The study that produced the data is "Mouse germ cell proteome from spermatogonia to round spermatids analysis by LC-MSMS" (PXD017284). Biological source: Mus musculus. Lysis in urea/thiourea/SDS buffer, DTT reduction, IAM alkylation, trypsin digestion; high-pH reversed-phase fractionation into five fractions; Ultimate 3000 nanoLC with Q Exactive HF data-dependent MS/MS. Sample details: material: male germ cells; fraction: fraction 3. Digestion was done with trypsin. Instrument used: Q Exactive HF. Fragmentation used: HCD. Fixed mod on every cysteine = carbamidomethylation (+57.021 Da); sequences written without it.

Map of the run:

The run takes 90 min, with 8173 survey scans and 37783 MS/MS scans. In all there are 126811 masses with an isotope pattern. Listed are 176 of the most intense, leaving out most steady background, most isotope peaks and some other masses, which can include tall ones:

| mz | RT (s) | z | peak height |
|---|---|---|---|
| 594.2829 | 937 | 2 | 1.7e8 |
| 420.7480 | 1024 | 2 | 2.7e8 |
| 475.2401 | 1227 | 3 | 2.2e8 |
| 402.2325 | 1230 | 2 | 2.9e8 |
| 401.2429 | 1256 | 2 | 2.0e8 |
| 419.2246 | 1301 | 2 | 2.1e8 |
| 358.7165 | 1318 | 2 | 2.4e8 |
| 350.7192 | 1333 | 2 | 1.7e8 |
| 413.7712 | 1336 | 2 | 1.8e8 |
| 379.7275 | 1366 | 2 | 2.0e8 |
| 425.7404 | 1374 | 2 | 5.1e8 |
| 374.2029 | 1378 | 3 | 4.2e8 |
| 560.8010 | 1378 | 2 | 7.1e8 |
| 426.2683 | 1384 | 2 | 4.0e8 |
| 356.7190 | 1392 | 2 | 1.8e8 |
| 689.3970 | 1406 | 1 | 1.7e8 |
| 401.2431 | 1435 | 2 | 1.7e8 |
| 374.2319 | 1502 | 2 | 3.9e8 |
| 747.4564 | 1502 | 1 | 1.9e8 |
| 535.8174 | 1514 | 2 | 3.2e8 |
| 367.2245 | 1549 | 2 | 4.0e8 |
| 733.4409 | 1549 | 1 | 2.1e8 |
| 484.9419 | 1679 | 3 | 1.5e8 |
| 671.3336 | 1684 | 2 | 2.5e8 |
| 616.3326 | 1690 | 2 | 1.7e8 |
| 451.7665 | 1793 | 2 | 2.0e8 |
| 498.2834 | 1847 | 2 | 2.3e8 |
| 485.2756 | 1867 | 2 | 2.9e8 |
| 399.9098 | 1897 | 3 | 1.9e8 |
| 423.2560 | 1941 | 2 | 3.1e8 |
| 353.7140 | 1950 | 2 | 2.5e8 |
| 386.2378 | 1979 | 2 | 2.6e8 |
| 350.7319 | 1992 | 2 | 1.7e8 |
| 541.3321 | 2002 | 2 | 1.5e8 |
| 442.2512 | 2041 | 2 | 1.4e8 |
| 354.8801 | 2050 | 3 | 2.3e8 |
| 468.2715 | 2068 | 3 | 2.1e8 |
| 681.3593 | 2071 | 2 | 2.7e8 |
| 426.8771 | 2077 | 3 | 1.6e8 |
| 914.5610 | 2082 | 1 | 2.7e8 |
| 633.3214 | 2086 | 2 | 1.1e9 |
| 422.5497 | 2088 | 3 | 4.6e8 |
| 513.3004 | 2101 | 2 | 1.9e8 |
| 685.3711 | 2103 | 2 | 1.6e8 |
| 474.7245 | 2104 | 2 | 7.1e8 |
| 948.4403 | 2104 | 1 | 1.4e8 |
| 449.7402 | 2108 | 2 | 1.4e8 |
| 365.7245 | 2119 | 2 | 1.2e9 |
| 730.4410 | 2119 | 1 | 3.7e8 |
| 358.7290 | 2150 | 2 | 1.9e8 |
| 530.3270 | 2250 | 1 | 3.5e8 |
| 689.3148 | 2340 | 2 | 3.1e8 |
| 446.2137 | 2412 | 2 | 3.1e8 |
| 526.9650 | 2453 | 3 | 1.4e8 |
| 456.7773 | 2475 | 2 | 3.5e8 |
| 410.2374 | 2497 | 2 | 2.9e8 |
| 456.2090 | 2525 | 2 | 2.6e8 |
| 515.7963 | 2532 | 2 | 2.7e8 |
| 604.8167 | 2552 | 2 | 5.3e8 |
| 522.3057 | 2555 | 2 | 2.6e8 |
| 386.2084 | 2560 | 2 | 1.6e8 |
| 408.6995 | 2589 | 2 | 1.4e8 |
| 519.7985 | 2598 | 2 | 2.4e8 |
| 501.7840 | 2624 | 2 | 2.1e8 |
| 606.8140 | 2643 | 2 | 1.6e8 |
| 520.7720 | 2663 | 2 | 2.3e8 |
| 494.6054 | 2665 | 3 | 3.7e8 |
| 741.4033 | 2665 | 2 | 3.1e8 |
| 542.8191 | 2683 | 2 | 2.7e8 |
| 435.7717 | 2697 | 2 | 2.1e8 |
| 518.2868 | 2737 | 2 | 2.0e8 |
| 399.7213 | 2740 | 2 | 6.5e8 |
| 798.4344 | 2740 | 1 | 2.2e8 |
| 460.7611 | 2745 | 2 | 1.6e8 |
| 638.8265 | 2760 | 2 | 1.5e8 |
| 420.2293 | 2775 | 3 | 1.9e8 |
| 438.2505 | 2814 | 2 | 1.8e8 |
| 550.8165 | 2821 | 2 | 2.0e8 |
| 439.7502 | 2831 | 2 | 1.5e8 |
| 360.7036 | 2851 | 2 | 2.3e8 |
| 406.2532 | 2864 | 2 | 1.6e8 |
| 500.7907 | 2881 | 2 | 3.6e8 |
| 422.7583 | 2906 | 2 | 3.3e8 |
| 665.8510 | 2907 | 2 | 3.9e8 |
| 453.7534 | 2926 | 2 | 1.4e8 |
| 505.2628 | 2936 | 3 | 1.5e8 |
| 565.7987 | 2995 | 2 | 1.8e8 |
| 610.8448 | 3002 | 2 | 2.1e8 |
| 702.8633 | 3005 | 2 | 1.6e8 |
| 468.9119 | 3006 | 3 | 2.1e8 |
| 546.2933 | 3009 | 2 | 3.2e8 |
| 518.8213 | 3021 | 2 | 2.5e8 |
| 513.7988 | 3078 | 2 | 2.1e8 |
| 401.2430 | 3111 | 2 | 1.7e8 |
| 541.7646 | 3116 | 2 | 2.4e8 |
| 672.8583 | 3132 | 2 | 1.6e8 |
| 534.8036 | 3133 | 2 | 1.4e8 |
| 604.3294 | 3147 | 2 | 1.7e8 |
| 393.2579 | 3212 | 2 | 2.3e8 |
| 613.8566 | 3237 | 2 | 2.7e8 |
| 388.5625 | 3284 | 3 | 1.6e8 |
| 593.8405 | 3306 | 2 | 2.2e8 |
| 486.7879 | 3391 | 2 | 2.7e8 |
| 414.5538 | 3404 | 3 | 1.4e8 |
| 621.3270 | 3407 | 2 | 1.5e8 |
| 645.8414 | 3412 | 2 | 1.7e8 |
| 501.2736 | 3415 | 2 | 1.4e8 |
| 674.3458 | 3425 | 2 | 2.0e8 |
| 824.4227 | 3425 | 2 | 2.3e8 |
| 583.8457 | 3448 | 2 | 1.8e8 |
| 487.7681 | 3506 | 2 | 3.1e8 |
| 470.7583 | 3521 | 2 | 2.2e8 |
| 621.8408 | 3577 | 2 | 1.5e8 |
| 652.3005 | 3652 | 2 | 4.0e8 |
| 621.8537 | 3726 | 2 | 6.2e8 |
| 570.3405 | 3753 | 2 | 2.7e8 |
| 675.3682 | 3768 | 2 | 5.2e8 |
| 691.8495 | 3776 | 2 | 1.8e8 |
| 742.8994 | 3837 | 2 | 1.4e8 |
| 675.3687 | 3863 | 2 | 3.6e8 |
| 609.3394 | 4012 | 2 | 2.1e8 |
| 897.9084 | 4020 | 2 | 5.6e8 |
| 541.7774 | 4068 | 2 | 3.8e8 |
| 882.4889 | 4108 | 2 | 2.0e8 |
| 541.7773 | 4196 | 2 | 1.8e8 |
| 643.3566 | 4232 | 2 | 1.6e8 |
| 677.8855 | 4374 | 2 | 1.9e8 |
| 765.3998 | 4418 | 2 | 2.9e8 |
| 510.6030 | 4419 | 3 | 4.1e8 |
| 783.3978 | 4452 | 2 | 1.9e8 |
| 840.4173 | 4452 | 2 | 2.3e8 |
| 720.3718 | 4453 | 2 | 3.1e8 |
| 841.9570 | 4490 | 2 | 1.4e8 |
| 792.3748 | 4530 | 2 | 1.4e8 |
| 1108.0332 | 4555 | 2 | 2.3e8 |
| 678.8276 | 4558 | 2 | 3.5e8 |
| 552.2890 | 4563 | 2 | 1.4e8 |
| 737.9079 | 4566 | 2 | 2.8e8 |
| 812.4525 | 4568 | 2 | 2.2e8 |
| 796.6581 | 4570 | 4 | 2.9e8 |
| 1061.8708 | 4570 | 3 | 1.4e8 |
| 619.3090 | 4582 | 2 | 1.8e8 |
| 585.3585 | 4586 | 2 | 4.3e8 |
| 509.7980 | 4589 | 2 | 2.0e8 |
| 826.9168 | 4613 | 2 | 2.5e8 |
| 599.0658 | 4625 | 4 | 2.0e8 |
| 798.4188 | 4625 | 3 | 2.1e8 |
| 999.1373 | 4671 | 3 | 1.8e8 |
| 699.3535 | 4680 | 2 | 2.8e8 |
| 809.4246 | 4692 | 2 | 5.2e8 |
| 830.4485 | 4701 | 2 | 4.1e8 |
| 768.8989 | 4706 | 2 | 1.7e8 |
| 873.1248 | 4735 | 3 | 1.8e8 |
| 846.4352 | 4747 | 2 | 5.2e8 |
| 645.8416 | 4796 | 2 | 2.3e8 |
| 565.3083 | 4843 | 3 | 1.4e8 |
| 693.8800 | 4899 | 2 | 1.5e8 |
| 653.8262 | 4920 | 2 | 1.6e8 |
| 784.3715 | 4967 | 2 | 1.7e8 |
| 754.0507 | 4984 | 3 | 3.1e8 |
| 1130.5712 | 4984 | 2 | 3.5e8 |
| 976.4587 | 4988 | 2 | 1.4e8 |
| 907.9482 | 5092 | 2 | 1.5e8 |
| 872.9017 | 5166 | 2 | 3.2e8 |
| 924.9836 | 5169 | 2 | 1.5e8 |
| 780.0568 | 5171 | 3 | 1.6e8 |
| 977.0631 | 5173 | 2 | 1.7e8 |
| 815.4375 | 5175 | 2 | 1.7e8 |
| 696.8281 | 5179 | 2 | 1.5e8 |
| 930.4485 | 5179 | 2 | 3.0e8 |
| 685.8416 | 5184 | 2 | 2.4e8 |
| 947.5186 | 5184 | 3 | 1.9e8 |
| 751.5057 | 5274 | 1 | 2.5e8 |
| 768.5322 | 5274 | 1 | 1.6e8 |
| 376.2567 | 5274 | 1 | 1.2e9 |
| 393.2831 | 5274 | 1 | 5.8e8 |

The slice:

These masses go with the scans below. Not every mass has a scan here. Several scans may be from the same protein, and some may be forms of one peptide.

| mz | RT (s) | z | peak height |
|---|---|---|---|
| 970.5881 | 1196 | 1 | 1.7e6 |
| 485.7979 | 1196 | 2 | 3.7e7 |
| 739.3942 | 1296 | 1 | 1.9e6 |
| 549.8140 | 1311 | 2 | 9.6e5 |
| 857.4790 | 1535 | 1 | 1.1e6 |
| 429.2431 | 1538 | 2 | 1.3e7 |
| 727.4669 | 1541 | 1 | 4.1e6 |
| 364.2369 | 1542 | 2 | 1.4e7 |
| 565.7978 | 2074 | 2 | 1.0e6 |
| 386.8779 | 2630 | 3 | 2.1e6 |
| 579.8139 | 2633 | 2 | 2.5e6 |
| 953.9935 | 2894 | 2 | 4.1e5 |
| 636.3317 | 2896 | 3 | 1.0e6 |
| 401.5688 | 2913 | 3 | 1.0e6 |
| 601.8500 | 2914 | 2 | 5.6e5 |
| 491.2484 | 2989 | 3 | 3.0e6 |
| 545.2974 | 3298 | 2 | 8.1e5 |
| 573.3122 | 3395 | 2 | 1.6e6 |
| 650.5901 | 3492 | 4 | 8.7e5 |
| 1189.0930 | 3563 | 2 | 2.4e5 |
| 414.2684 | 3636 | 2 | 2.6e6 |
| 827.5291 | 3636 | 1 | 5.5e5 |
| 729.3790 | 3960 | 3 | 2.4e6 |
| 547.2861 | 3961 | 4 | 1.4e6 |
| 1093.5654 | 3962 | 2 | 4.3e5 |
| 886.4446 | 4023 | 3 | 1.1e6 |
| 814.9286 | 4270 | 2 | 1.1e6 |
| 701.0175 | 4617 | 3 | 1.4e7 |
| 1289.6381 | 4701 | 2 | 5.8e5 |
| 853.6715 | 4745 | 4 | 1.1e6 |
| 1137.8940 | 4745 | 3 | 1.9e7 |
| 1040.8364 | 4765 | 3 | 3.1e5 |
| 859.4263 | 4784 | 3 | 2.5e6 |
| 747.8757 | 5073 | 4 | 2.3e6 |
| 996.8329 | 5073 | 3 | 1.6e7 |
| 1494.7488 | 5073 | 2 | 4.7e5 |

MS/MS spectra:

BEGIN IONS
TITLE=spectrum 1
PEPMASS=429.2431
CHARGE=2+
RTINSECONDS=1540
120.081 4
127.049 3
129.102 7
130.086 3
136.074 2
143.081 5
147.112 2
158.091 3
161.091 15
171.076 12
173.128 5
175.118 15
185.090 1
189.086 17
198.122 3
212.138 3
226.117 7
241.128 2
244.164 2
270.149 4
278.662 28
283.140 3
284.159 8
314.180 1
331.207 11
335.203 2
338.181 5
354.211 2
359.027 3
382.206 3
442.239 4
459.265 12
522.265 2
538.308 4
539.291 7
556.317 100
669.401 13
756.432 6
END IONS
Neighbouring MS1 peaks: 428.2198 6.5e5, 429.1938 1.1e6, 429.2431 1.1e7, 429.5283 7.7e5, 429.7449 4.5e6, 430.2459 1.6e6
Matches:
#1 TSLPQGVR 99%
Protein: Galectin-7 (Lgals7, O54974)
Fragment assignments:
* 158.091 = y1-NH3
* 161.091 = a2
* 171.076 = b2-H2O
* 175.118 = y1
* 189.086 = b2
* 198.122 = internal PQ-CO
* 226.117 = internal PQ
* 270.149 = y5-NH3++
* 278.662 = y5++
* 283.140 = internal PQG
* 284.159 = b3-H2O
* 314.180 = y3-NH3
* 331.207 = y3
* 335.203 = y6++
* 382.206 = internal PQGV
* 442.239 = y4-NH3
* 459.265 = y4
* 539.291 = y5-NH3
* 556.317 = y5
* 669.401 = y6
* 756.432 = y7

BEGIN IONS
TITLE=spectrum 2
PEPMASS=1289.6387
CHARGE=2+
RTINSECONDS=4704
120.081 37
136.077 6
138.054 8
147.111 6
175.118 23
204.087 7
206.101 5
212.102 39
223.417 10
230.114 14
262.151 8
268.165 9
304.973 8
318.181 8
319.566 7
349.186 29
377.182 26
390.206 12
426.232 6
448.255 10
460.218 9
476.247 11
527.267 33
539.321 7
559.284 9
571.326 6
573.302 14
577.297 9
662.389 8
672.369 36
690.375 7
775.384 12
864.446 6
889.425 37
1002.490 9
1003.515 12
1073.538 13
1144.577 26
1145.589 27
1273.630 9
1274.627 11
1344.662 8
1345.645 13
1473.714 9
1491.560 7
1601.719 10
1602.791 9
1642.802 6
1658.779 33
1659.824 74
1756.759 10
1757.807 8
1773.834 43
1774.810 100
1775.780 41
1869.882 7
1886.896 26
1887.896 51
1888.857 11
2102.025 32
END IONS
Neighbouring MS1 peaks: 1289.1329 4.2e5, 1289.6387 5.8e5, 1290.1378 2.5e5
Matches:
#1 GTAFVTLLN(+0.98)GEQAEAAINTFHQSR at M+2 85%
Protein: Ribonucleoprotein PTB-binding 1 (Raver1, Q9CW46)
Fragment assignments:
* 120.081 = imm F
* 175.118 = y1
* 212.102 = b3-H2O
* 230.114 = b3
* 262.151 = y2
* 318.181 = internal AFV
* 349.186 = a4
* 377.182 = b4
* 390.206 = y3
* 448.255 = a5
* 476.247 = b5
* 527.267 = y4
* 559.284 = b6-H2O
* 577.297 = b6
* 662.389 = a7
* 672.369 = b7-H2O
* 690.375 = b7
* 775.384 = y6
* 889.425 = y7
* 1073.538 = y9
* 1144.577 = y10
* 1145.589 = y10 M+1
* 1273.630 = y11
* 1274.627 = y11 M+1
* 1344.662 = y12
* 1658.779 = y15
* 1756.759 = y16-NH3
* 1773.834 = y16
* 1869.882 = y17-NH3
* 1886.896 = y17
* 1887.896 = y17 M+1

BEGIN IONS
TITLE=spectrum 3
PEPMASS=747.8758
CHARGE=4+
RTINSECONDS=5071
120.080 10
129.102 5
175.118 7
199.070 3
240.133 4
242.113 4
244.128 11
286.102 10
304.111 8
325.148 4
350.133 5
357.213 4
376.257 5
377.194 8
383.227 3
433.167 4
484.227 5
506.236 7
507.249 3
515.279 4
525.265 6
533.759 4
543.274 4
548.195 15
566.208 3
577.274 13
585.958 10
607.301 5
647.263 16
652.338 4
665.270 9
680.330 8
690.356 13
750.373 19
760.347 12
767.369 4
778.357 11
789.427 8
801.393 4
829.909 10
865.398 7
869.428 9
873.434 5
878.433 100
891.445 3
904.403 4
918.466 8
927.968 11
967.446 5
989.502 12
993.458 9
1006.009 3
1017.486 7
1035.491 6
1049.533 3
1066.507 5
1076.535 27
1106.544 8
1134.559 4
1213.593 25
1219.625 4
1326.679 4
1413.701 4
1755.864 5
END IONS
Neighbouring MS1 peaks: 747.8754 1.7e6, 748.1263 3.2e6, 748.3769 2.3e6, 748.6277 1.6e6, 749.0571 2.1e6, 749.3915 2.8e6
Matches:
#1 ESSFDVILSGVVPGSTSLHSAEVLAEMAR 99%
Protein: Anamorsin (Ciapin1, Q8WTY4)
Fragment assignments:
* 120.080 = imm F
* 175.118 = y1
* 199.070 = b2-H2O
* 242.113 = internal PGS
* 244.128 = internal SGV
* 286.102 = b3-H2O
* 304.111 = b3
* 350.133 = internal SFD
* 357.213 = internal LSGV
* 377.194 = y3
* 433.167 = b4-H2O
* 506.236 = y4
* 543.274 = internal PGSTSL
* 548.195 = b5-H2O
* 566.208 = b5
* 577.274 = y5
* 585.958 = y17+++
* 607.301 = y11++
* 647.263 = b6-H2O
* 665.270 = b6
* 690.356 = y6
* 760.347 = b7-H2O
* 778.357 = b7
* 789.427 = y7
* 801.393 = y15++
* 829.909 = y16++
* 869.428 = y17-H2O++
* 873.434 = b8-H2O
* 878.433 = y17++
* 891.445 = b8
* 918.466 = y8
* 927.968 = y18++
* 989.502 = y9
* 1006.009 = y20++
* 1017.486 = b10-H2O
* 1035.491 = b10
* 1049.533 = y21++
* 1076.535 = y10
* 1134.559 = b11
* 1213.593 = y11
* 1326.679 = y12
* 1413.701 = y13
* 1755.864 = y17

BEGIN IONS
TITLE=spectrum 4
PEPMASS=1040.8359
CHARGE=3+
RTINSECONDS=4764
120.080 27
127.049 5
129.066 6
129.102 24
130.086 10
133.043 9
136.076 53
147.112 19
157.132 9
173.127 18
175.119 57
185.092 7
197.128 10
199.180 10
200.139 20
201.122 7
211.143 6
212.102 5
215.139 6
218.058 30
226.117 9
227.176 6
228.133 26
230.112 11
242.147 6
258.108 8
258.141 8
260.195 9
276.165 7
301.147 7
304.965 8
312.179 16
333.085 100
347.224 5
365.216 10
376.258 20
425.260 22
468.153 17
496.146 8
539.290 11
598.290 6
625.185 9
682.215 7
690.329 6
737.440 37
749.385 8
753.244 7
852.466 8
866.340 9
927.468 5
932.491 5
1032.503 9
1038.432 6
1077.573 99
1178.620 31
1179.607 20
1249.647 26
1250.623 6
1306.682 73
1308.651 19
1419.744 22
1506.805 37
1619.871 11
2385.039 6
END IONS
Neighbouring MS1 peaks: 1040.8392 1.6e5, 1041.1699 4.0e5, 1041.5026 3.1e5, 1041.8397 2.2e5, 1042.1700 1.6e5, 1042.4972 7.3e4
Matches:
#1 CGDYEGALTAYTQALSLGATPQDQAILHR 99%
Protein: Protein unc-45 homolog A (Unc45a, Q99KD5)
Fragment assignments:
* 129.066 = internal GA
* 133.043 = a1
* 136.076 = imm Y
* 173.127 = internal LS-CO
* 175.119 = y1
* 197.128 = internal LT-H2O
* 199.180 = internal IL-CO
* 201.122 = internal LS
* 212.102 = internal TQ-H2O
* 215.139 = internal LT
* 218.058 = b2
* 226.117 = internal PQ
* 227.176 = internal IL
* 230.112 = internal TQ
* 242.147 = internal GAL
* 258.108 = internal EGA
* 258.141 = internal SLG
* 301.147 = internal TQA
* 312.179 = y2
* 333.085 = b3
* 425.260 = y3
* 468.153 = a4
* 496.146 = b4
* 539.290 = y9++
* 625.185 = b5
* 682.215 = b6
* 737.440 = y6
* 753.244 = b7
* 852.466 = y7
* 866.340 = b8
* 1038.432 = b10
* 1077.573 = y9
* 1178.620 = y10
* 1249.647 = y11
* 1306.682 = y12
* 1419.744 = y13
* 1506.805 = y14
* 1619.871 = y15

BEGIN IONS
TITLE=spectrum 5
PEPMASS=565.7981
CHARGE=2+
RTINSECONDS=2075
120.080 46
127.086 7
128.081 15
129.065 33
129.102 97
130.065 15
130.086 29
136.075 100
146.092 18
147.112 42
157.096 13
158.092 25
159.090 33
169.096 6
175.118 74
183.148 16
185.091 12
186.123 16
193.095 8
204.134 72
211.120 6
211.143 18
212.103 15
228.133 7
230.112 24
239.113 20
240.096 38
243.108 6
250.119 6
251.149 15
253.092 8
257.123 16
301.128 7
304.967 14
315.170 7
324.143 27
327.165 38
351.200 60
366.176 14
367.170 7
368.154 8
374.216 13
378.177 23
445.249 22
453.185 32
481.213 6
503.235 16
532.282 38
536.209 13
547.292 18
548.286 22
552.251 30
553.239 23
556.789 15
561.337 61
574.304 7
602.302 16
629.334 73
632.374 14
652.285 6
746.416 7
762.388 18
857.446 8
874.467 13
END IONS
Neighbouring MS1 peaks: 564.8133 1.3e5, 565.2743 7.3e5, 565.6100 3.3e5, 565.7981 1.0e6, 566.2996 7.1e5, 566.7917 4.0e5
Matches:
#1 QQQNAPLFGK 99%
Protein: Coiled-coil domain-containing protein 102A (Ccdc102a, Q3TMW1)
Fragment assignments:
* 120.080 = imm F
* 129.102 = y1-H2O
* 130.086 = y1-NH3
* 147.112 = y1
* 186.123 = y2-H2O
* 204.134 = y2
* 239.113 = b2-H2O
* 240.096 = b2-NH3
* 257.123 = b2
* 351.200 = y3
* 367.170 = b3-H2O
* 368.154 = b3-NH3
* 481.213 = b4-H2O
* 552.251 = b5-H2O
* 553.239 = b5-NH3
* 556.789 = p-H2O++
* 561.337 = y5
* 632.374 = y6
* 746.416 = y7
* 762.388 = b7-H2O
* 857.446 = y8-NH3
* 874.467 = y8

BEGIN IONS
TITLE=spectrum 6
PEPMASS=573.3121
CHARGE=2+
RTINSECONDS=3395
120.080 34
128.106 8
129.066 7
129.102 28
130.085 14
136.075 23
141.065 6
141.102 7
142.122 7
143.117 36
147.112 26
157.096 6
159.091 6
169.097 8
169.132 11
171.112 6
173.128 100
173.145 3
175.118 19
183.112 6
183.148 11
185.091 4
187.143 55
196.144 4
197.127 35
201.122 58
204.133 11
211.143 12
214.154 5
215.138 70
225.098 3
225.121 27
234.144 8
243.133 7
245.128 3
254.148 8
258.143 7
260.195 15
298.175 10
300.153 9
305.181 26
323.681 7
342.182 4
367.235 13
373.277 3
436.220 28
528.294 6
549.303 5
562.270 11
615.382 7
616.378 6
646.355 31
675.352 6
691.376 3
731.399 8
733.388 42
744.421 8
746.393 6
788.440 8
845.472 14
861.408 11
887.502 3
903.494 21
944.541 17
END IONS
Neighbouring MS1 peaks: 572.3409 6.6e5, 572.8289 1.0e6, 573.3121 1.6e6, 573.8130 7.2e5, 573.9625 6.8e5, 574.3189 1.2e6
Matches:
#1 ELGISPIMTGK 99%
Protein: [F-actin]-monooxygenase MICAL3 (Mical3, Q8CJ19)
Fragment assignments:
* 129.102 = y1-H2O
* 130.085 = y1-NH3
* 147.112 = y1
* 204.133 = y2
* 215.138 = a2
* 225.121 = b2-H2O
* 243.133 = b2
* 258.143 = internal GIS
* 298.175 = internal ISP
* 300.153 = b3
* 305.181 = y3
* 323.681 = y6++
* 342.182 = internal PIM
* 436.220 = y4
* 549.303 = y5
* 646.355 = y6
* 733.388 = y7
* 903.494 = y9

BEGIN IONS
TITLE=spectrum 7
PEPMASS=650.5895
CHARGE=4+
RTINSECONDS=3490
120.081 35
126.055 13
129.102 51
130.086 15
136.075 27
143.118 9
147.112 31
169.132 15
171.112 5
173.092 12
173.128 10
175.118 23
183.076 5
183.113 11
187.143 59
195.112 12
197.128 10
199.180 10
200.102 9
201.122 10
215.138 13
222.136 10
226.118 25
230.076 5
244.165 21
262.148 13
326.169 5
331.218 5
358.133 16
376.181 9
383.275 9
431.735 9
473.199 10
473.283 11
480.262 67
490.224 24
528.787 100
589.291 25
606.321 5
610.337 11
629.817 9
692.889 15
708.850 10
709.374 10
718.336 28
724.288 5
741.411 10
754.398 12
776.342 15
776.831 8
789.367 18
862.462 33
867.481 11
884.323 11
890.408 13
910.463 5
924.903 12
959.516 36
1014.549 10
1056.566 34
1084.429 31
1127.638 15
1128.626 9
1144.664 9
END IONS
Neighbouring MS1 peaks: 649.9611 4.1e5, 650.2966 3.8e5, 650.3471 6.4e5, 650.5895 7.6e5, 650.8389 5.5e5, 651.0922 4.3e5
Matches:
#1 ILRPGGCLFLKEPVETAEVNNDK 99%
Protein: Anamorsin (Ciapin1, Q8WTY4)
Fragment assignments:
* 120.081 = imm F
* 129.102 = y1-H2O
* 130.086 = y1-NH3
* 147.112 = y1
* 199.180 = a2
* 326.169 = internal EPV
* 376.181 = y3
* 383.275 = b3
* 473.199 = y4-NH3
* 490.224 = y4
* 589.291 = y5
* 692.889 = b12++
* 718.336 = y6
* 741.411 = b13++
* 754.398 = b7
* 789.367 = y7
* 867.481 = b8
* 890.408 = y8
* 1014.549 = b9
* 1127.638 = b10

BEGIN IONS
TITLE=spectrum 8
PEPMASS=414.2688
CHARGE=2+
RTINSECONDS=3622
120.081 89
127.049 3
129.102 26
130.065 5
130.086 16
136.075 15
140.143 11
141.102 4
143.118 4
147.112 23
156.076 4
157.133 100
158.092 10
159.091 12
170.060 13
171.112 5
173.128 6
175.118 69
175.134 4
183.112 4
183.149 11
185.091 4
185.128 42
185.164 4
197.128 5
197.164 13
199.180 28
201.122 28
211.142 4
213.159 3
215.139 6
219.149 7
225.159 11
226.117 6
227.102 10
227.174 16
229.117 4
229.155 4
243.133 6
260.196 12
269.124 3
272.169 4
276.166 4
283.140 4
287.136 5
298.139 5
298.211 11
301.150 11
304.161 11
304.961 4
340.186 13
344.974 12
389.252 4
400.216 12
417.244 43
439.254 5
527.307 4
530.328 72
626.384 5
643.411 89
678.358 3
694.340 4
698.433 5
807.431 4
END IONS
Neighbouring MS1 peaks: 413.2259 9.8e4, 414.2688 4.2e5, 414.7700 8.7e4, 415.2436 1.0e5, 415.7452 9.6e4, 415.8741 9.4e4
Matches:
#1 ALLLLER 99%
Protein: Telomere length regulation protein TEL2 homolog (Telo2, Q9DC40) (or a close relative)
Fragment assignments:
* 157.133 = a2
* 158.092 = y1-NH3
* 175.118 = y1
* 185.128 = b2
* 199.180 = internal LL-CO
* 215.139 = internal LE-CO
* 227.174 = internal LL
* 243.133 = internal LE
* 287.136 = y2-NH3
* 298.211 = b3
* 304.161 = y2
* 400.216 = y3-NH3
* 417.244 = y3
* 530.328 = y4
* 626.384 = y5-NH3
* 643.411 = y5

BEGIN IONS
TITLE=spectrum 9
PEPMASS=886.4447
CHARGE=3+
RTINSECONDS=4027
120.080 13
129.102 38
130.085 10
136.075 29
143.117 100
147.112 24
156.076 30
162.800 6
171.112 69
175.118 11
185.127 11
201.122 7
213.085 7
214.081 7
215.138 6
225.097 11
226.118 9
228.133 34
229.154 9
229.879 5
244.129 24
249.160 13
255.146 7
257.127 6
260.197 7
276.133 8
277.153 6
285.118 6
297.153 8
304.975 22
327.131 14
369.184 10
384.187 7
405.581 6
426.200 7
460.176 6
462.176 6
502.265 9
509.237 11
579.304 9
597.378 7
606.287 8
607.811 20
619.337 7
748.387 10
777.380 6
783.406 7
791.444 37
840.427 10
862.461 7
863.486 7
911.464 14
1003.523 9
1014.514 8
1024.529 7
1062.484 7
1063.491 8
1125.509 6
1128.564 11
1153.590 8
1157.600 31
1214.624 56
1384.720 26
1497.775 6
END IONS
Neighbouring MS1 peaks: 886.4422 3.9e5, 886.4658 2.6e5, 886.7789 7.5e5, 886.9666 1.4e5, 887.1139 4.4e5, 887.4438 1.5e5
Matches:
#1 AVGSSPMGSSEGLLGLGPGPN(+0.98)GHSHLLK 90%
Protein: Ribonucleoprotein PTB-binding 1 (Raver1, Q9CW46)
Fragment assignments:
* 129.102 = y1-H2O
* 130.085 = y1-NH3
* 143.117 = a2
* 147.112 = y1
* 171.112 = b2
* 213.085 = internal PN(+0.98)
* 225.097 = internal HS
* 226.118 = internal VGS-H2O
* 228.133 = b3
* 244.129 = internal VGS
* 260.197 = y2
* 297.153 = b4-H2O
* 384.187 = b5-H2O
* 502.265 = y9++
* 579.304 = y11++
* 597.378 = y5
* 607.811 = y12++
* 791.444 = y7
* 1003.523 = y9
* 1014.514 = y21++
* 1128.564 = y23++
* 1157.600 = y11
* 1214.624 = y12
* 1384.720 = y14

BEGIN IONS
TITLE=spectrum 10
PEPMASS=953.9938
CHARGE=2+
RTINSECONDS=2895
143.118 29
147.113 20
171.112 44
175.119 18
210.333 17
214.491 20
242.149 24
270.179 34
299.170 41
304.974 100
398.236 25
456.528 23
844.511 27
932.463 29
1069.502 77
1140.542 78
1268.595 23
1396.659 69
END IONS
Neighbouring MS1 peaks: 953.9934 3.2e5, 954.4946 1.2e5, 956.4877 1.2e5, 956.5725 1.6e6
Matches:
#1 AVVAGIQQAHAEQLANMR 99%
Protein: MAP kinase-activated protein kinase 5 (Mapkapk5, O54992)
Fragment assignments:
* 143.118 = a2
* 171.112 = b2
* 175.119 = y1
* 242.149 = internal IQ
* 270.179 = b3
* 299.170 = internal GIQ
* 398.236 = b5
* 932.463 = y8
* 1069.502 = y9
* 1140.542 = y10
* 1268.595 = y11
* 1396.659 = y12

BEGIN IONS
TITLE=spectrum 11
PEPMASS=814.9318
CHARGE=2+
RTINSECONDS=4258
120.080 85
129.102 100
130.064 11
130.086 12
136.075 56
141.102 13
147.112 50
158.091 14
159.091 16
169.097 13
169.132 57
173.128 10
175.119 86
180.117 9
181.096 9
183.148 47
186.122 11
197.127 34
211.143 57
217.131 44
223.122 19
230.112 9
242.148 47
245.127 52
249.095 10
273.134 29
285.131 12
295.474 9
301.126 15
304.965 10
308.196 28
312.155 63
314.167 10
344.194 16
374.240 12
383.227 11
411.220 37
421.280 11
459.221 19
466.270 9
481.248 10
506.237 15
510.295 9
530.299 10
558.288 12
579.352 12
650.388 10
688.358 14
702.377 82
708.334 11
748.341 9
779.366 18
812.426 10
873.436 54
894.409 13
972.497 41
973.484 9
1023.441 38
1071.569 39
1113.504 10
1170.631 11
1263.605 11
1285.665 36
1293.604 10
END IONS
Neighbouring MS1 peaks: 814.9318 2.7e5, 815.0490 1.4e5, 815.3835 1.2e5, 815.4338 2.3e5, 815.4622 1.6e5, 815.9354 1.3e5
Matches:
#1 FPVDVVVNAANENLK 99%
Protein: Protein mono-ADP-ribosyltransferase PARP14 (Parp14, Q2EMV9)
Fragment assignments:
* 120.080 = imm F
* 129.102 = y1-H2O
* 130.086 = y1-NH3
* 147.112 = y1
* 217.131 = a2
* 245.127 = b2
* 312.155 = internal PVD
* 314.167 = internal VDV
* 344.194 = b3
* 374.240 = y3
* 411.220 = internal PVDV
* 459.221 = b4
* 558.288 = b5
* 688.358 = y6
* 873.436 = y8
* 972.497 = y9
* 1071.569 = y10
* 1170.631 = y11
* 1285.665 = y12

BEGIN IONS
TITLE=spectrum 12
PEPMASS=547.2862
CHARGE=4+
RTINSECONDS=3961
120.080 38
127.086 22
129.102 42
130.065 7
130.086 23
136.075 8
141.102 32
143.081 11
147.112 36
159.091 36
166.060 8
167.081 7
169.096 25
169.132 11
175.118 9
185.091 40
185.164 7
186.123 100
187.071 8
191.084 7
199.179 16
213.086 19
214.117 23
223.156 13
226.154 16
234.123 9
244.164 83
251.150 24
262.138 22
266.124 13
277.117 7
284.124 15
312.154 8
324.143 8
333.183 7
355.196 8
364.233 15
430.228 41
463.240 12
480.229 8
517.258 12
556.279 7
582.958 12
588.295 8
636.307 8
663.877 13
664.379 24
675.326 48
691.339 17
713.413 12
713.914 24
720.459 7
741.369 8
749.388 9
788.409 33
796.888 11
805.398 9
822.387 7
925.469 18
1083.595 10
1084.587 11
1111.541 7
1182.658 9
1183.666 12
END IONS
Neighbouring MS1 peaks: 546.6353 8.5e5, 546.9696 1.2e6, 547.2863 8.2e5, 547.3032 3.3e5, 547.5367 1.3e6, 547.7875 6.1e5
Matches:
#1 NVLLHQAGEIWHISASPADK 99%
Protein: EARP and GARP complex-interacting protein 1 (Eipr1, Q8K0G5)
Fragment assignments:
* 129.102 = y1-H2O
* 130.086 = y1-NH3
* 141.102 = internal PA-CO
* 147.112 = y1
* 159.091 = imm W
* 167.081 = internal SP-H2O
* 169.096 = internal PA
* 185.091 = internal SP
* 186.123 = a2
* 187.071 = internal GE
* 214.117 = b2
* 223.156 = internal LH-CO
* 251.150 = internal LH
* 262.138 = y2
* 266.124 = internal HQ
* 284.124 = internal PAD
* 324.143 = internal WH
* 364.233 = internal LLH
* 430.228 = y4
* 463.240 = y9++
* 517.258 = y5
* 556.279 = y10++
* 582.958 = y16+++
* 588.295 = y6
* 675.326 = y7
* 741.369 = y14++
* 788.409 = y8
* 796.888 = y15-NH3++
* 805.398 = y15++
* 925.469 = y9
* 1111.541 = y10

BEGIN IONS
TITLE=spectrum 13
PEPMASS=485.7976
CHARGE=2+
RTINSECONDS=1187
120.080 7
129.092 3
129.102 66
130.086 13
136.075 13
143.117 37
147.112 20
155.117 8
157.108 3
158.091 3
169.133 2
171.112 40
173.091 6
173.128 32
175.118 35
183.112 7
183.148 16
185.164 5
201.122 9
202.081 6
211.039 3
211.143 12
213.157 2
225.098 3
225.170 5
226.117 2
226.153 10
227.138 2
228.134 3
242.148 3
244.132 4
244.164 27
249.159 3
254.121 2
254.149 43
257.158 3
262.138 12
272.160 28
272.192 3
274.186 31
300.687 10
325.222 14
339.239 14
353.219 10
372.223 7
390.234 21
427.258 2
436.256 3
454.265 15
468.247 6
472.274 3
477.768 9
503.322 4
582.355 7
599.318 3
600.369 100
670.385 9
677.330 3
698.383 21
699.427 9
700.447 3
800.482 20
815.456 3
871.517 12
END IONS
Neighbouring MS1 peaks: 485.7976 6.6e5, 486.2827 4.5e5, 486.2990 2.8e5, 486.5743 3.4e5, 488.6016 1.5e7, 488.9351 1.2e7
Matches:
#1 VATVPIKDK 99%
Protein: Microtubule-associated protein 4 (Map4, P27546)
Fragment assignments:
* 129.102 = y1-H2O
* 130.086 = y1-NH3
* 143.117 = a2
* 147.112 = y1
* 171.112 = b2
* 173.091 = internal AT
* 173.128 = internal TV-CO
* 183.112 = internal TV-H2O
* 183.148 = internal PI-CO
* 201.122 = internal TV
* 211.143 = internal PI
* 244.132 = y2-H2O
* 244.164 = a3
* 254.149 = b3-H2O
* 262.138 = y2
* 272.160 = b3
* 300.687 = y5++
* 339.239 = internal PIK
* 353.219 = b4-H2O
* 372.223 = y3-H2O
* 390.234 = y3
* 427.258 = y8-H2O++
* 454.265 = internal PIKD
* 503.322 = y4
* 582.355 = y5-H2O
* 600.369 = y5
* 699.427 = y6
* 800.482 = y7
* 871.517 = y8

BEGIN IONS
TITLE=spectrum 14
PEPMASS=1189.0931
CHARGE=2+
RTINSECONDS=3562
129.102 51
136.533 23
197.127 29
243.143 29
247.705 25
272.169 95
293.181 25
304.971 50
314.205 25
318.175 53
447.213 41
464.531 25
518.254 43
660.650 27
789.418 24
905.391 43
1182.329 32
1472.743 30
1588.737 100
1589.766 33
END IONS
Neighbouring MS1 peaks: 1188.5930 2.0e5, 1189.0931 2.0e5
Matches:
#1 KTFPTVNPSTGEVICQVAEGNK at M+1 50%
#2 KTFPTVN(+0.98)PSTGEVICQVAEGNK 10%
Deamidation and a 13C precursor both add about 1 Da.
Protein: Aldehyde dehydrogenase, mitochondrial (Aldh2, P47738), if the peptide is right
Fragment assignments, taking the likeliest candidate:
* 129.102 = y1-H2O
* 243.143 = y2-H2O
* 318.175 = y3
* 447.213 = y4
* 518.254 = y5
* 1588.737 = y15

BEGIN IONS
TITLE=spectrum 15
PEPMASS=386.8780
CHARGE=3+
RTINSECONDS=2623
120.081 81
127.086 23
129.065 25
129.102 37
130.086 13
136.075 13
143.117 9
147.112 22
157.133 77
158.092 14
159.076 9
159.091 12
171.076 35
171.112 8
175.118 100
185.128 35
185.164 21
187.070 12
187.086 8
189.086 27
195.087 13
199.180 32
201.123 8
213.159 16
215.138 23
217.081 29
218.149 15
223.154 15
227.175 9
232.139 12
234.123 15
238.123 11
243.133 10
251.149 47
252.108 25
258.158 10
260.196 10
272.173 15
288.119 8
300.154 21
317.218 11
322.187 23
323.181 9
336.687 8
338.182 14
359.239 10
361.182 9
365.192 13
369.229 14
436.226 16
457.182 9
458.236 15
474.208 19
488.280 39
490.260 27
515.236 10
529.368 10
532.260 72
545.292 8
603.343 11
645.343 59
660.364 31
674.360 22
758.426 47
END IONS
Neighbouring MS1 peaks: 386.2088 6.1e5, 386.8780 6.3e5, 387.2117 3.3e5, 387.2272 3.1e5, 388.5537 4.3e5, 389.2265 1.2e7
Matches:
#1 TDAILLGHYR 99%
Protein: F-box only protein 9 (Fbxo9, Q8BK06)
Fragment assignments:
* 136.075 = imm Y
* 158.092 = y1-NH3
* 175.118 = y1
* 189.086 = a2
* 217.081 = b2
* 238.123 = y3++
* 288.119 = b3
* 300.154 = internal DAI
* 338.182 = y2
* 515.236 = y4-NH3
* 532.260 = y4
* 645.343 = y5
* 758.426 = y6

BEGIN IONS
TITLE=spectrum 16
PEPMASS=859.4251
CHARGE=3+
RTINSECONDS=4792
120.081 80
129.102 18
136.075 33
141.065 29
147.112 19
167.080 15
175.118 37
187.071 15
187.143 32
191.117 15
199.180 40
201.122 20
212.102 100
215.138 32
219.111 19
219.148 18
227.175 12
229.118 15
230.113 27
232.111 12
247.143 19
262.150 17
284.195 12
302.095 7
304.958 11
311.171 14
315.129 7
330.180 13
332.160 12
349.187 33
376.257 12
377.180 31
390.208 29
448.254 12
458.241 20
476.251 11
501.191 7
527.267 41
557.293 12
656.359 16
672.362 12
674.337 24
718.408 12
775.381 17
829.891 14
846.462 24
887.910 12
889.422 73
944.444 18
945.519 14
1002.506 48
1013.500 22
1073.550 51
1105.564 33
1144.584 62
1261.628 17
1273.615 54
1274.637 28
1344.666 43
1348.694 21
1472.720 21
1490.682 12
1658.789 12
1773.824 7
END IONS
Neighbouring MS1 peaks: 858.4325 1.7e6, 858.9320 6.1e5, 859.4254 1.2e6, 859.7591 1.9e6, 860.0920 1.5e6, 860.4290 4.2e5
Matches:
#1 GTAFVTLLN(+0.98)GEQAEAAINTFHQSR 98%
Protein: Ribonucleoprotein PTB-binding 1 (Raver1, Q9CW46)
Fragment assignments:
* 120.081 = imm F
* 141.065 = b2-H2O
* 175.118 = y1
* 187.071 = internal GE
* 187.143 = internal TL-CO
* 191.117 = internal AF-CO
* 199.180 = internal LL-CO
* 201.122 = internal VT
* 212.102 = b3-H2O
* 215.138 = internal TL
* 219.111 = internal AF
* 219.148 = internal FV-CO
* 227.175 = internal LL
* 229.118 = internal LN(+0.98)
* 230.113 = b3
* 247.143 = internal FV
* 262.150 = y2
* 302.095 = internal N(+0.98)GE
* 315.129 = internal GEQ
* 349.187 = a4
* 377.180 = b4
* 390.208 = y3
* 448.254 = a5
* 458.241 = b5-H2O
* 476.251 = b5
* 527.267 = y4
* 672.362 = b7-H2O
* 674.337 = y5
* 775.381 = y6
* 829.891 = y15++
* 889.422 = y7
* 1002.506 = y8
* 1073.550 = y9
* 1144.584 = y10
* 1273.615 = y11
* 1344.666 = y12
* 1472.720 = y13
* 1658.789 = y15
* 1773.824 = y16

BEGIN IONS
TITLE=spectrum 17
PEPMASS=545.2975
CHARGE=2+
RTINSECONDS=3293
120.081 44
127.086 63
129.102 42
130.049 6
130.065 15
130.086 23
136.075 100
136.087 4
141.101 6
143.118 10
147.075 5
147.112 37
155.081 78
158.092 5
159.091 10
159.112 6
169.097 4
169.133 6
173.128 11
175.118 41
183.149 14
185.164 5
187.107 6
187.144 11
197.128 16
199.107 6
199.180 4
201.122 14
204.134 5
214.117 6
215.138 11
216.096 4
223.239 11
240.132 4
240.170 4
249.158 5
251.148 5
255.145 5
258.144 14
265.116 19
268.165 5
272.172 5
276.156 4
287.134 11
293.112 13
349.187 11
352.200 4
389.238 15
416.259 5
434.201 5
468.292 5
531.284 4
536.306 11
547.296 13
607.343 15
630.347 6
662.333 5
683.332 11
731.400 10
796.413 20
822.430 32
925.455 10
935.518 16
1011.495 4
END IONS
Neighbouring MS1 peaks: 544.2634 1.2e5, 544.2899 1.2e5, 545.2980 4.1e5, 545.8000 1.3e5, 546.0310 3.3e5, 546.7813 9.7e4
Matches:
#1 GPLSQAFLEK 99%
Protein: Protein mono-ADP-ribosyltransferase PARP14 (Parp14, Q2EMV9)
Fragment assignments:
* 120.081 = imm F
* 127.086 = a2
* 129.102 = y1-H2O
* 130.086 = y1-NH3
* 147.112 = y1
* 155.081 = b2
* 240.170 = a3
* 258.144 = y2-H2O
* 268.165 = b3
* 276.156 = y2
* 287.134 = internal SQA
* 389.238 = y3
* 434.201 = internal SQAF
* 536.306 = y4
* 607.343 = y5
* 822.430 = y7
* 935.518 = y8

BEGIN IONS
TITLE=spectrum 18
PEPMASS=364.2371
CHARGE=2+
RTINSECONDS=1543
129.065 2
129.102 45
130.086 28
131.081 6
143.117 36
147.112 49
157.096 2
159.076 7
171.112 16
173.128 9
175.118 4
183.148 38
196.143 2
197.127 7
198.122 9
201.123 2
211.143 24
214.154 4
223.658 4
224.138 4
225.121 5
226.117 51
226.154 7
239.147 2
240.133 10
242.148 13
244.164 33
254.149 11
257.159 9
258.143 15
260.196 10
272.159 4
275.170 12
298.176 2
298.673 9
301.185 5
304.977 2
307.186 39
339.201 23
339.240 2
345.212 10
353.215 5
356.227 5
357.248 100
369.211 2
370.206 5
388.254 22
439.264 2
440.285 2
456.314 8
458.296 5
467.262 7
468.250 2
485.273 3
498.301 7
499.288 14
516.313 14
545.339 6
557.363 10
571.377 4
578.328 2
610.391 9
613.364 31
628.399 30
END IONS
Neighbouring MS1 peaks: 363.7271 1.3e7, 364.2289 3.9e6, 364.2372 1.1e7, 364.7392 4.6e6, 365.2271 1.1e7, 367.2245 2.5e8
Against scan 13, the neutral mass is about 243.12 Da lighter. Shared peaks include that scan's b2, b3 and y1. Shifted by that mass: that scan's y4 to 260.196 (y2 here), y5 to 357.248 (y3 here), y6 to 456.314 (y4 here), y7 to 557.363 (y5 here), y8 to 628.399 (y6 here).
Matches:
#1 VATVPIK 99%
Protein: Microtubule-associated protein 4 (Map4, P27546)
Fragment assignments:
* 129.102 = y1-H2O
* 130.086 = y1-NH3
* 143.117 = a2
* 147.112 = y1
* 171.112 = b2
* 173.128 = internal TV-CO
* 183.148 = internal PI-CO
* 197.127 = internal VP
* 201.123 = internal TV
* 211.143 = internal PI
* 244.164 = a3
* 254.149 = b3-H2O
* 260.196 = y2
* 272.159 = b3
* 298.176 = internal TVP
* 339.240 = y3-H2O
* 353.215 = b4-H2O
* 357.248 = y3
* 369.211 = internal ATVP
* 456.314 = y4
* 557.363 = y5
* 610.391 = y6-H2O
* 628.399 = y6

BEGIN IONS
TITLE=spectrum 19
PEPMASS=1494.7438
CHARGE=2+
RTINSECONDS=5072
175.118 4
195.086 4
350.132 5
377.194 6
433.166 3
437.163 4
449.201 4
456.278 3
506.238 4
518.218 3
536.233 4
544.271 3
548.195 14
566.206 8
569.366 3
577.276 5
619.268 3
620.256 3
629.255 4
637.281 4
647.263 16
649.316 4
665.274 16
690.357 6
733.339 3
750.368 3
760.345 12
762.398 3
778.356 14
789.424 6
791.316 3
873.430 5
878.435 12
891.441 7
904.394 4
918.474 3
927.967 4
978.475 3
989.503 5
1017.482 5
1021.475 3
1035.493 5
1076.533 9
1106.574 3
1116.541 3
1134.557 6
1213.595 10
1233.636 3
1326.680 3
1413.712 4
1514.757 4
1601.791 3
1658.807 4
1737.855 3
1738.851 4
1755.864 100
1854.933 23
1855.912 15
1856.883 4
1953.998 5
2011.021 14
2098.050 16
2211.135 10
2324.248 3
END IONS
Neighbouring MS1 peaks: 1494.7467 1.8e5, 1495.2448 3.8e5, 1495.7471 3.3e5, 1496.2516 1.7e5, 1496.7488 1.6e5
Same neutral mass as scan 3, in a different charge state and at about the same time. The peaks in common include that scan's y9, y10, y11, y12, y13, y17, y17++ and y18++.
Matches:
#1 ESSFDVILSGVVPGSTSLHSAEVLAEMAR 99%
Protein: Anamorsin (Ciapin1, Q8WTY4)
Fragment assignments:
* 175.118 = y1
* 350.132 = internal SFD
* 377.194 = y3
* 433.166 = b4-H2O
* 437.163 = internal SSFD
* 449.201 = internal SFDV
* 506.238 = y4
* 548.195 = b5-H2O
* 566.206 = b5
* 577.276 = y5
* 637.281 = a6
* 647.263 = b6-H2O
* 665.274 = b6
* 690.357 = y6
* 750.368 = a7
* 760.345 = b7-H2O
* 778.356 = b7
* 789.424 = y7
* 873.430 = b8-H2O
* 878.435 = y17++
* 891.441 = b8
* 918.474 = y8
* 927.967 = y18++
* 978.475 = b9
* 989.503 = y9
* 1017.482 = b10-H2O
* 1035.493 = b10
* 1076.533 = y10
* 1106.574 = a11
* 1116.541 = b11-H2O
* 1134.557 = b11
* 1213.595 = y11
* 1233.636 = b12
* 1326.680 = y12
* 1413.712 = y13
* 1514.757 = y14
* 1601.791 = y15
* 1658.807 = y16
* 1737.855 = y17-H2O
* 1738.851 = y17-NH3
* 1755.864 = y17
* 1854.933 = y18
* 1953.998 = y19
* 2011.021 = y20
* 2098.050 = y21
* 2211.135 = y22

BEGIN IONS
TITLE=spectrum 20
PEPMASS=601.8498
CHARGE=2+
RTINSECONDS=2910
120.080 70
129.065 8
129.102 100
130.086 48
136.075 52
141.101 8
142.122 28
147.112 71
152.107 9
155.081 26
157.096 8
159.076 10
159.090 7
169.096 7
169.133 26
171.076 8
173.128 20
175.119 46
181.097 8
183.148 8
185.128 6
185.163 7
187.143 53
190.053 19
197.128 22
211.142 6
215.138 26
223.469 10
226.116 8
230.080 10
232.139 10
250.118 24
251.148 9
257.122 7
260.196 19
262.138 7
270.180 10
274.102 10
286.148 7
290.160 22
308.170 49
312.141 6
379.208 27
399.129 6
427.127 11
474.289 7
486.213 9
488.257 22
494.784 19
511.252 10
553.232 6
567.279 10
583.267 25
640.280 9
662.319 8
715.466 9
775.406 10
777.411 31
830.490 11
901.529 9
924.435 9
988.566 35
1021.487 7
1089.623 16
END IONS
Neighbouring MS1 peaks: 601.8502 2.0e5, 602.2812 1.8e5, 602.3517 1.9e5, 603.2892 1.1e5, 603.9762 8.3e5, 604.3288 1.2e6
Matches:
#1 LTSADLKDVIK 99%
Protein: Cytoplasmic dynein 2 heavy chain 1 (Dync2h1, Q45VK7)
Fragment assignments:
* 129.102 = y1-H2O
* 130.086 = y1-NH3
* 147.112 = y1
* 187.143 = a2
* 197.128 = b2-H2O
* 215.138 = b2
* 260.196 = y2
* 274.102 = internal SAD
* 474.289 = y4
* 494.784 = y9++
* 715.466 = y6
* 830.490 = y7
* 901.529 = y8
* 988.566 = y9
* 1089.623 = y10

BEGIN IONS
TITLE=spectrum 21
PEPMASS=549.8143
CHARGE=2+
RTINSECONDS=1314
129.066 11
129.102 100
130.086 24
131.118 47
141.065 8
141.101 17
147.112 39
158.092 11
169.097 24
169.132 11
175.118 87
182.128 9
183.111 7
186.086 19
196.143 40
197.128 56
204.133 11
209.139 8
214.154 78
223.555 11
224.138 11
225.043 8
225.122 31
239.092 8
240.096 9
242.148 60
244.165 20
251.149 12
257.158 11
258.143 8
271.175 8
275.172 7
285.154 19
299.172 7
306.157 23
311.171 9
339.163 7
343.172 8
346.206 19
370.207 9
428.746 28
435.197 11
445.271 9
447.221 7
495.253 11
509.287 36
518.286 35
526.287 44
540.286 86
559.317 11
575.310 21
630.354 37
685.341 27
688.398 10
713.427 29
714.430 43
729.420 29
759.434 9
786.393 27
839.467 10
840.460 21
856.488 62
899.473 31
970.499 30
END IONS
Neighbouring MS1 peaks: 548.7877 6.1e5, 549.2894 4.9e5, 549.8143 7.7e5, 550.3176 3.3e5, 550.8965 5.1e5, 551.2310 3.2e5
Matches:
#1 IQQVANVAQK 99%
Protein: Cytoplasmic dynein 2 heavy chain 1 (Dync2h1, Q45VK7)
Fragment assignments:
* 129.102 = y1-H2O
* 130.086 = y1-NH3
* 147.112 = y1
* 214.154 = a2
* 224.138 = b2-H2O
* 225.122 = b2-NH3
* 242.148 = b2
* 257.158 = y2-H2O
* 258.143 = y2-NH3
* 275.172 = y2
* 285.154 = internal VAN
* 299.172 = internal QVA
* 346.206 = y3
* 370.207 = b3
* 445.271 = y4
* 559.317 = y5
* 630.354 = y6
* 729.420 = y7
* 840.460 = y8-NH3
Likely co-fragmented peptide: QLPAIKNEGK, 2+, precursor 549.32. Ions: y2 204.133, y5 575.310, y6 688.398, y7 759.434, y8 856.488

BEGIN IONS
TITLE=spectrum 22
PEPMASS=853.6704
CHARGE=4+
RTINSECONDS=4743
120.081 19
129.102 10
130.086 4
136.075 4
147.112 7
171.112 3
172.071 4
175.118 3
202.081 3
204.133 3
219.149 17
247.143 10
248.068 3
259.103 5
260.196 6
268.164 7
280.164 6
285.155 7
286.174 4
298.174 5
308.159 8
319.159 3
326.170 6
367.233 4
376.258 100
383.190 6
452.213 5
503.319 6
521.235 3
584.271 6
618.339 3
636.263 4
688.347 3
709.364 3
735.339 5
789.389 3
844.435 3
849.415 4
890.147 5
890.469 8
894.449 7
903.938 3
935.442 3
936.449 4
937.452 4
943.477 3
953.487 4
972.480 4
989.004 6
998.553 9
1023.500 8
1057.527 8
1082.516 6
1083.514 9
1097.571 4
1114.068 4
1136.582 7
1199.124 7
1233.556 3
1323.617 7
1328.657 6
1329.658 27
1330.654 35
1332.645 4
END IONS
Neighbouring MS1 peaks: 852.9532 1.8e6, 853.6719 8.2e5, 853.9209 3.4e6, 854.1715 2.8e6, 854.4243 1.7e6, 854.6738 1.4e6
Matches:
#1 (-17.03)-QTIGNSCGTIGLIHAVANNQDKLEFEDGSVLK 99%
Protein: Ubiquitin carboxyl-terminal hydrolase isozyme L1 (Uchl1, Q9R0P9)
Fragment assignments:
* 120.081 = imm F
* 129.102 = y1-H2O
* 130.086 = y1-NH3
* 147.112 = y1
* 259.103 = internal GNS
* 260.196 = y2
* 285.155 = internal IGN
* 298.174 = a3
* 308.159 = b3-H2O
* 326.170 = b3
* 383.190 = b4
* 503.319 = y5
* 584.271 = b6
* 618.339 = y6
* 849.415 = p-NH3++++
* 890.147 = y25+++
* 894.449 = y8
* 903.938 = y16++
* 943.477 = y26+++
* 953.487 = y17++
* 972.480 = y27+++
* 989.004 = y18++
* 1023.500 = y9
* 1057.527 = y19++
* 1114.068 = y20++
* 1136.582 = y10
* 1199.124 = y22++

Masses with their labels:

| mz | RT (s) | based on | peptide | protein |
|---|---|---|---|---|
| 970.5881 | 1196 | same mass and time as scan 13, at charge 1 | VATVPIKDK | Map4 |
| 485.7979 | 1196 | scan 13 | VATVPIKDK | Map4 |
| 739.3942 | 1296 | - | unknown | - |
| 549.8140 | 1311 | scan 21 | IQQVANVAQK | Dync2h1 |
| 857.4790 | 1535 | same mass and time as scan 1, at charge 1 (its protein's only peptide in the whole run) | TSLPQGVR | Lgals7 (rests on one peptide) |
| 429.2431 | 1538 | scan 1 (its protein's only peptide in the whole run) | TSLPQGVR | Lgals7 (rests on one peptide) |
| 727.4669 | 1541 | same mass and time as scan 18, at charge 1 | VATVPIK | Map4 |
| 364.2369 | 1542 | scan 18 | VATVPIK | Map4 |
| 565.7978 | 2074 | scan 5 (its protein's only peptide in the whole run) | QQQNAPLFGK | Ccdc102a (rests on one peptide) |
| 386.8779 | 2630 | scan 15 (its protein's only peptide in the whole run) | TDAILLGHYR | Fbxo9 (rests on one peptide) |
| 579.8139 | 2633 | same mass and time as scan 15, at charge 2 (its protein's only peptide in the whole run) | TDAILLGHYR | Fbxo9 (rests on one peptide) |
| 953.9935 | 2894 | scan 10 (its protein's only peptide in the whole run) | AVVAGIQQAHAEQLANMR | Mapkapk5 (rests on one peptide) |
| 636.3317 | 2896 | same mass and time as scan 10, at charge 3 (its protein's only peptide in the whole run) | AVVAGIQQAHAEQLANMR | Mapkapk5 (rests on one peptide) |
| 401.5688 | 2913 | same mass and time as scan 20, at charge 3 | LTSADLKDVIK | Dync2h1 |
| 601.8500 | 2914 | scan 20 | LTSADLKDVIK | Dync2h1 |
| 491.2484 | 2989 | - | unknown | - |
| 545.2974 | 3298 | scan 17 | GPLSQAFLEK | Parp14 |
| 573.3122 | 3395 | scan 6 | ELGISPIMTGK | Mical3 |
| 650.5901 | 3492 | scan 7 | ILRPGGCLFLKEPVETAEVNNDK | Ciapin1 |
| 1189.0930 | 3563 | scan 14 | KTFPTVNPSTGEVICQVAEGNK at M+1 (only a guess) | Aldh2, if the peptide is right |
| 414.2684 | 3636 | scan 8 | ALLLLER | Telo2 (or a close relative) |
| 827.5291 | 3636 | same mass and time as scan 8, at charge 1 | ALLLLER | Telo2 (or a close relative) |
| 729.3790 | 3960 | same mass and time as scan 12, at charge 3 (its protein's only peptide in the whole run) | NVLLHQAGEIWHISASPADK | Eipr1 (rests on one peptide) |
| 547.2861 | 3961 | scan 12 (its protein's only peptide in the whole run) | NVLLHQAGEIWHISASPADK | Eipr1 (rests on one peptide) |
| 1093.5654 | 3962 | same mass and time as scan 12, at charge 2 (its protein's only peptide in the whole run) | NVLLHQAGEIWHISASPADK | Eipr1 (rests on one peptide) |
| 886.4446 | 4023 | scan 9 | AVGSSPMGSSEGLLGLGPGPN(+0.98)GHSHLLK | Raver1 |
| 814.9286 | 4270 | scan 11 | FPVDVVVNAANENLK | Parp14 |
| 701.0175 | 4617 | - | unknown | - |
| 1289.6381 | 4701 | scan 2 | GTAFVTLLN(+0.98)GEQAEAAINTFHQSR at M+2 | Raver1 |
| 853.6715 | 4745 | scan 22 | (-17.03)-QTIGNSCGTIGLIHAVANNQDKLEFEDGSVLK | Uchl1 |
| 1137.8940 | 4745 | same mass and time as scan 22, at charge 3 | (-17.03)-QTIGNSCGTIGLIHAVANNQDKLEFEDGSVLK | Uchl1 |
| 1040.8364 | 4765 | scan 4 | CGDYEGALTAYTQALSLGATPQDQAILHR | Unc45a |
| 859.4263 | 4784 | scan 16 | GTAFVTLLN(+0.98)GEQAEAAINTFHQSR | Raver1 |
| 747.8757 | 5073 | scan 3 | ESSFDVILSGVVPGSTSLHSAEVLAEMAR | Ciapin1 |
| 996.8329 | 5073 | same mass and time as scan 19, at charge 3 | ESSFDVILSGVVPGSTSLHSAEVLAEMAR | Ciapin1 |
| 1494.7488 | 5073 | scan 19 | ESSFDVILSGVVPGSTSLHSAEVLAEMAR | Ciapin1 |

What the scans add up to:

- Scans 2, 9 and 16: 2 peptides of Ribonucleoprotein PTB-binding 1 (Raver1, Q9CW46). These scans cover residues 94-117 and 673-700 of its 748 residues.
- Scans 3, 7 and 19: 2 peptides of Anamorsin (Ciapin1, Q8WTY4). These scans cover residues 57-108 of its 309 residues.
- Scans 11 and 17: 2 peptides of Protein mono-ADP-ribosyltransferase PARP14 (Parp14, Q2EMV9). These scans cover residues 825-839 and 1055-1064 of its 1817 residues.
- Scans 13 and 18: 2 peptides of Microtubule-associated protein 4 (Map4, P27546). These scans cover residues 558-566 of its 1125 residues.
- Scans 20 and 21: 2 peptides of Cytoplasmic dynein 2 heavy chain 1 (Dync2h1, Q45VK7). These scans cover residues 600-609 and 2602-2612 of its 4306 residues.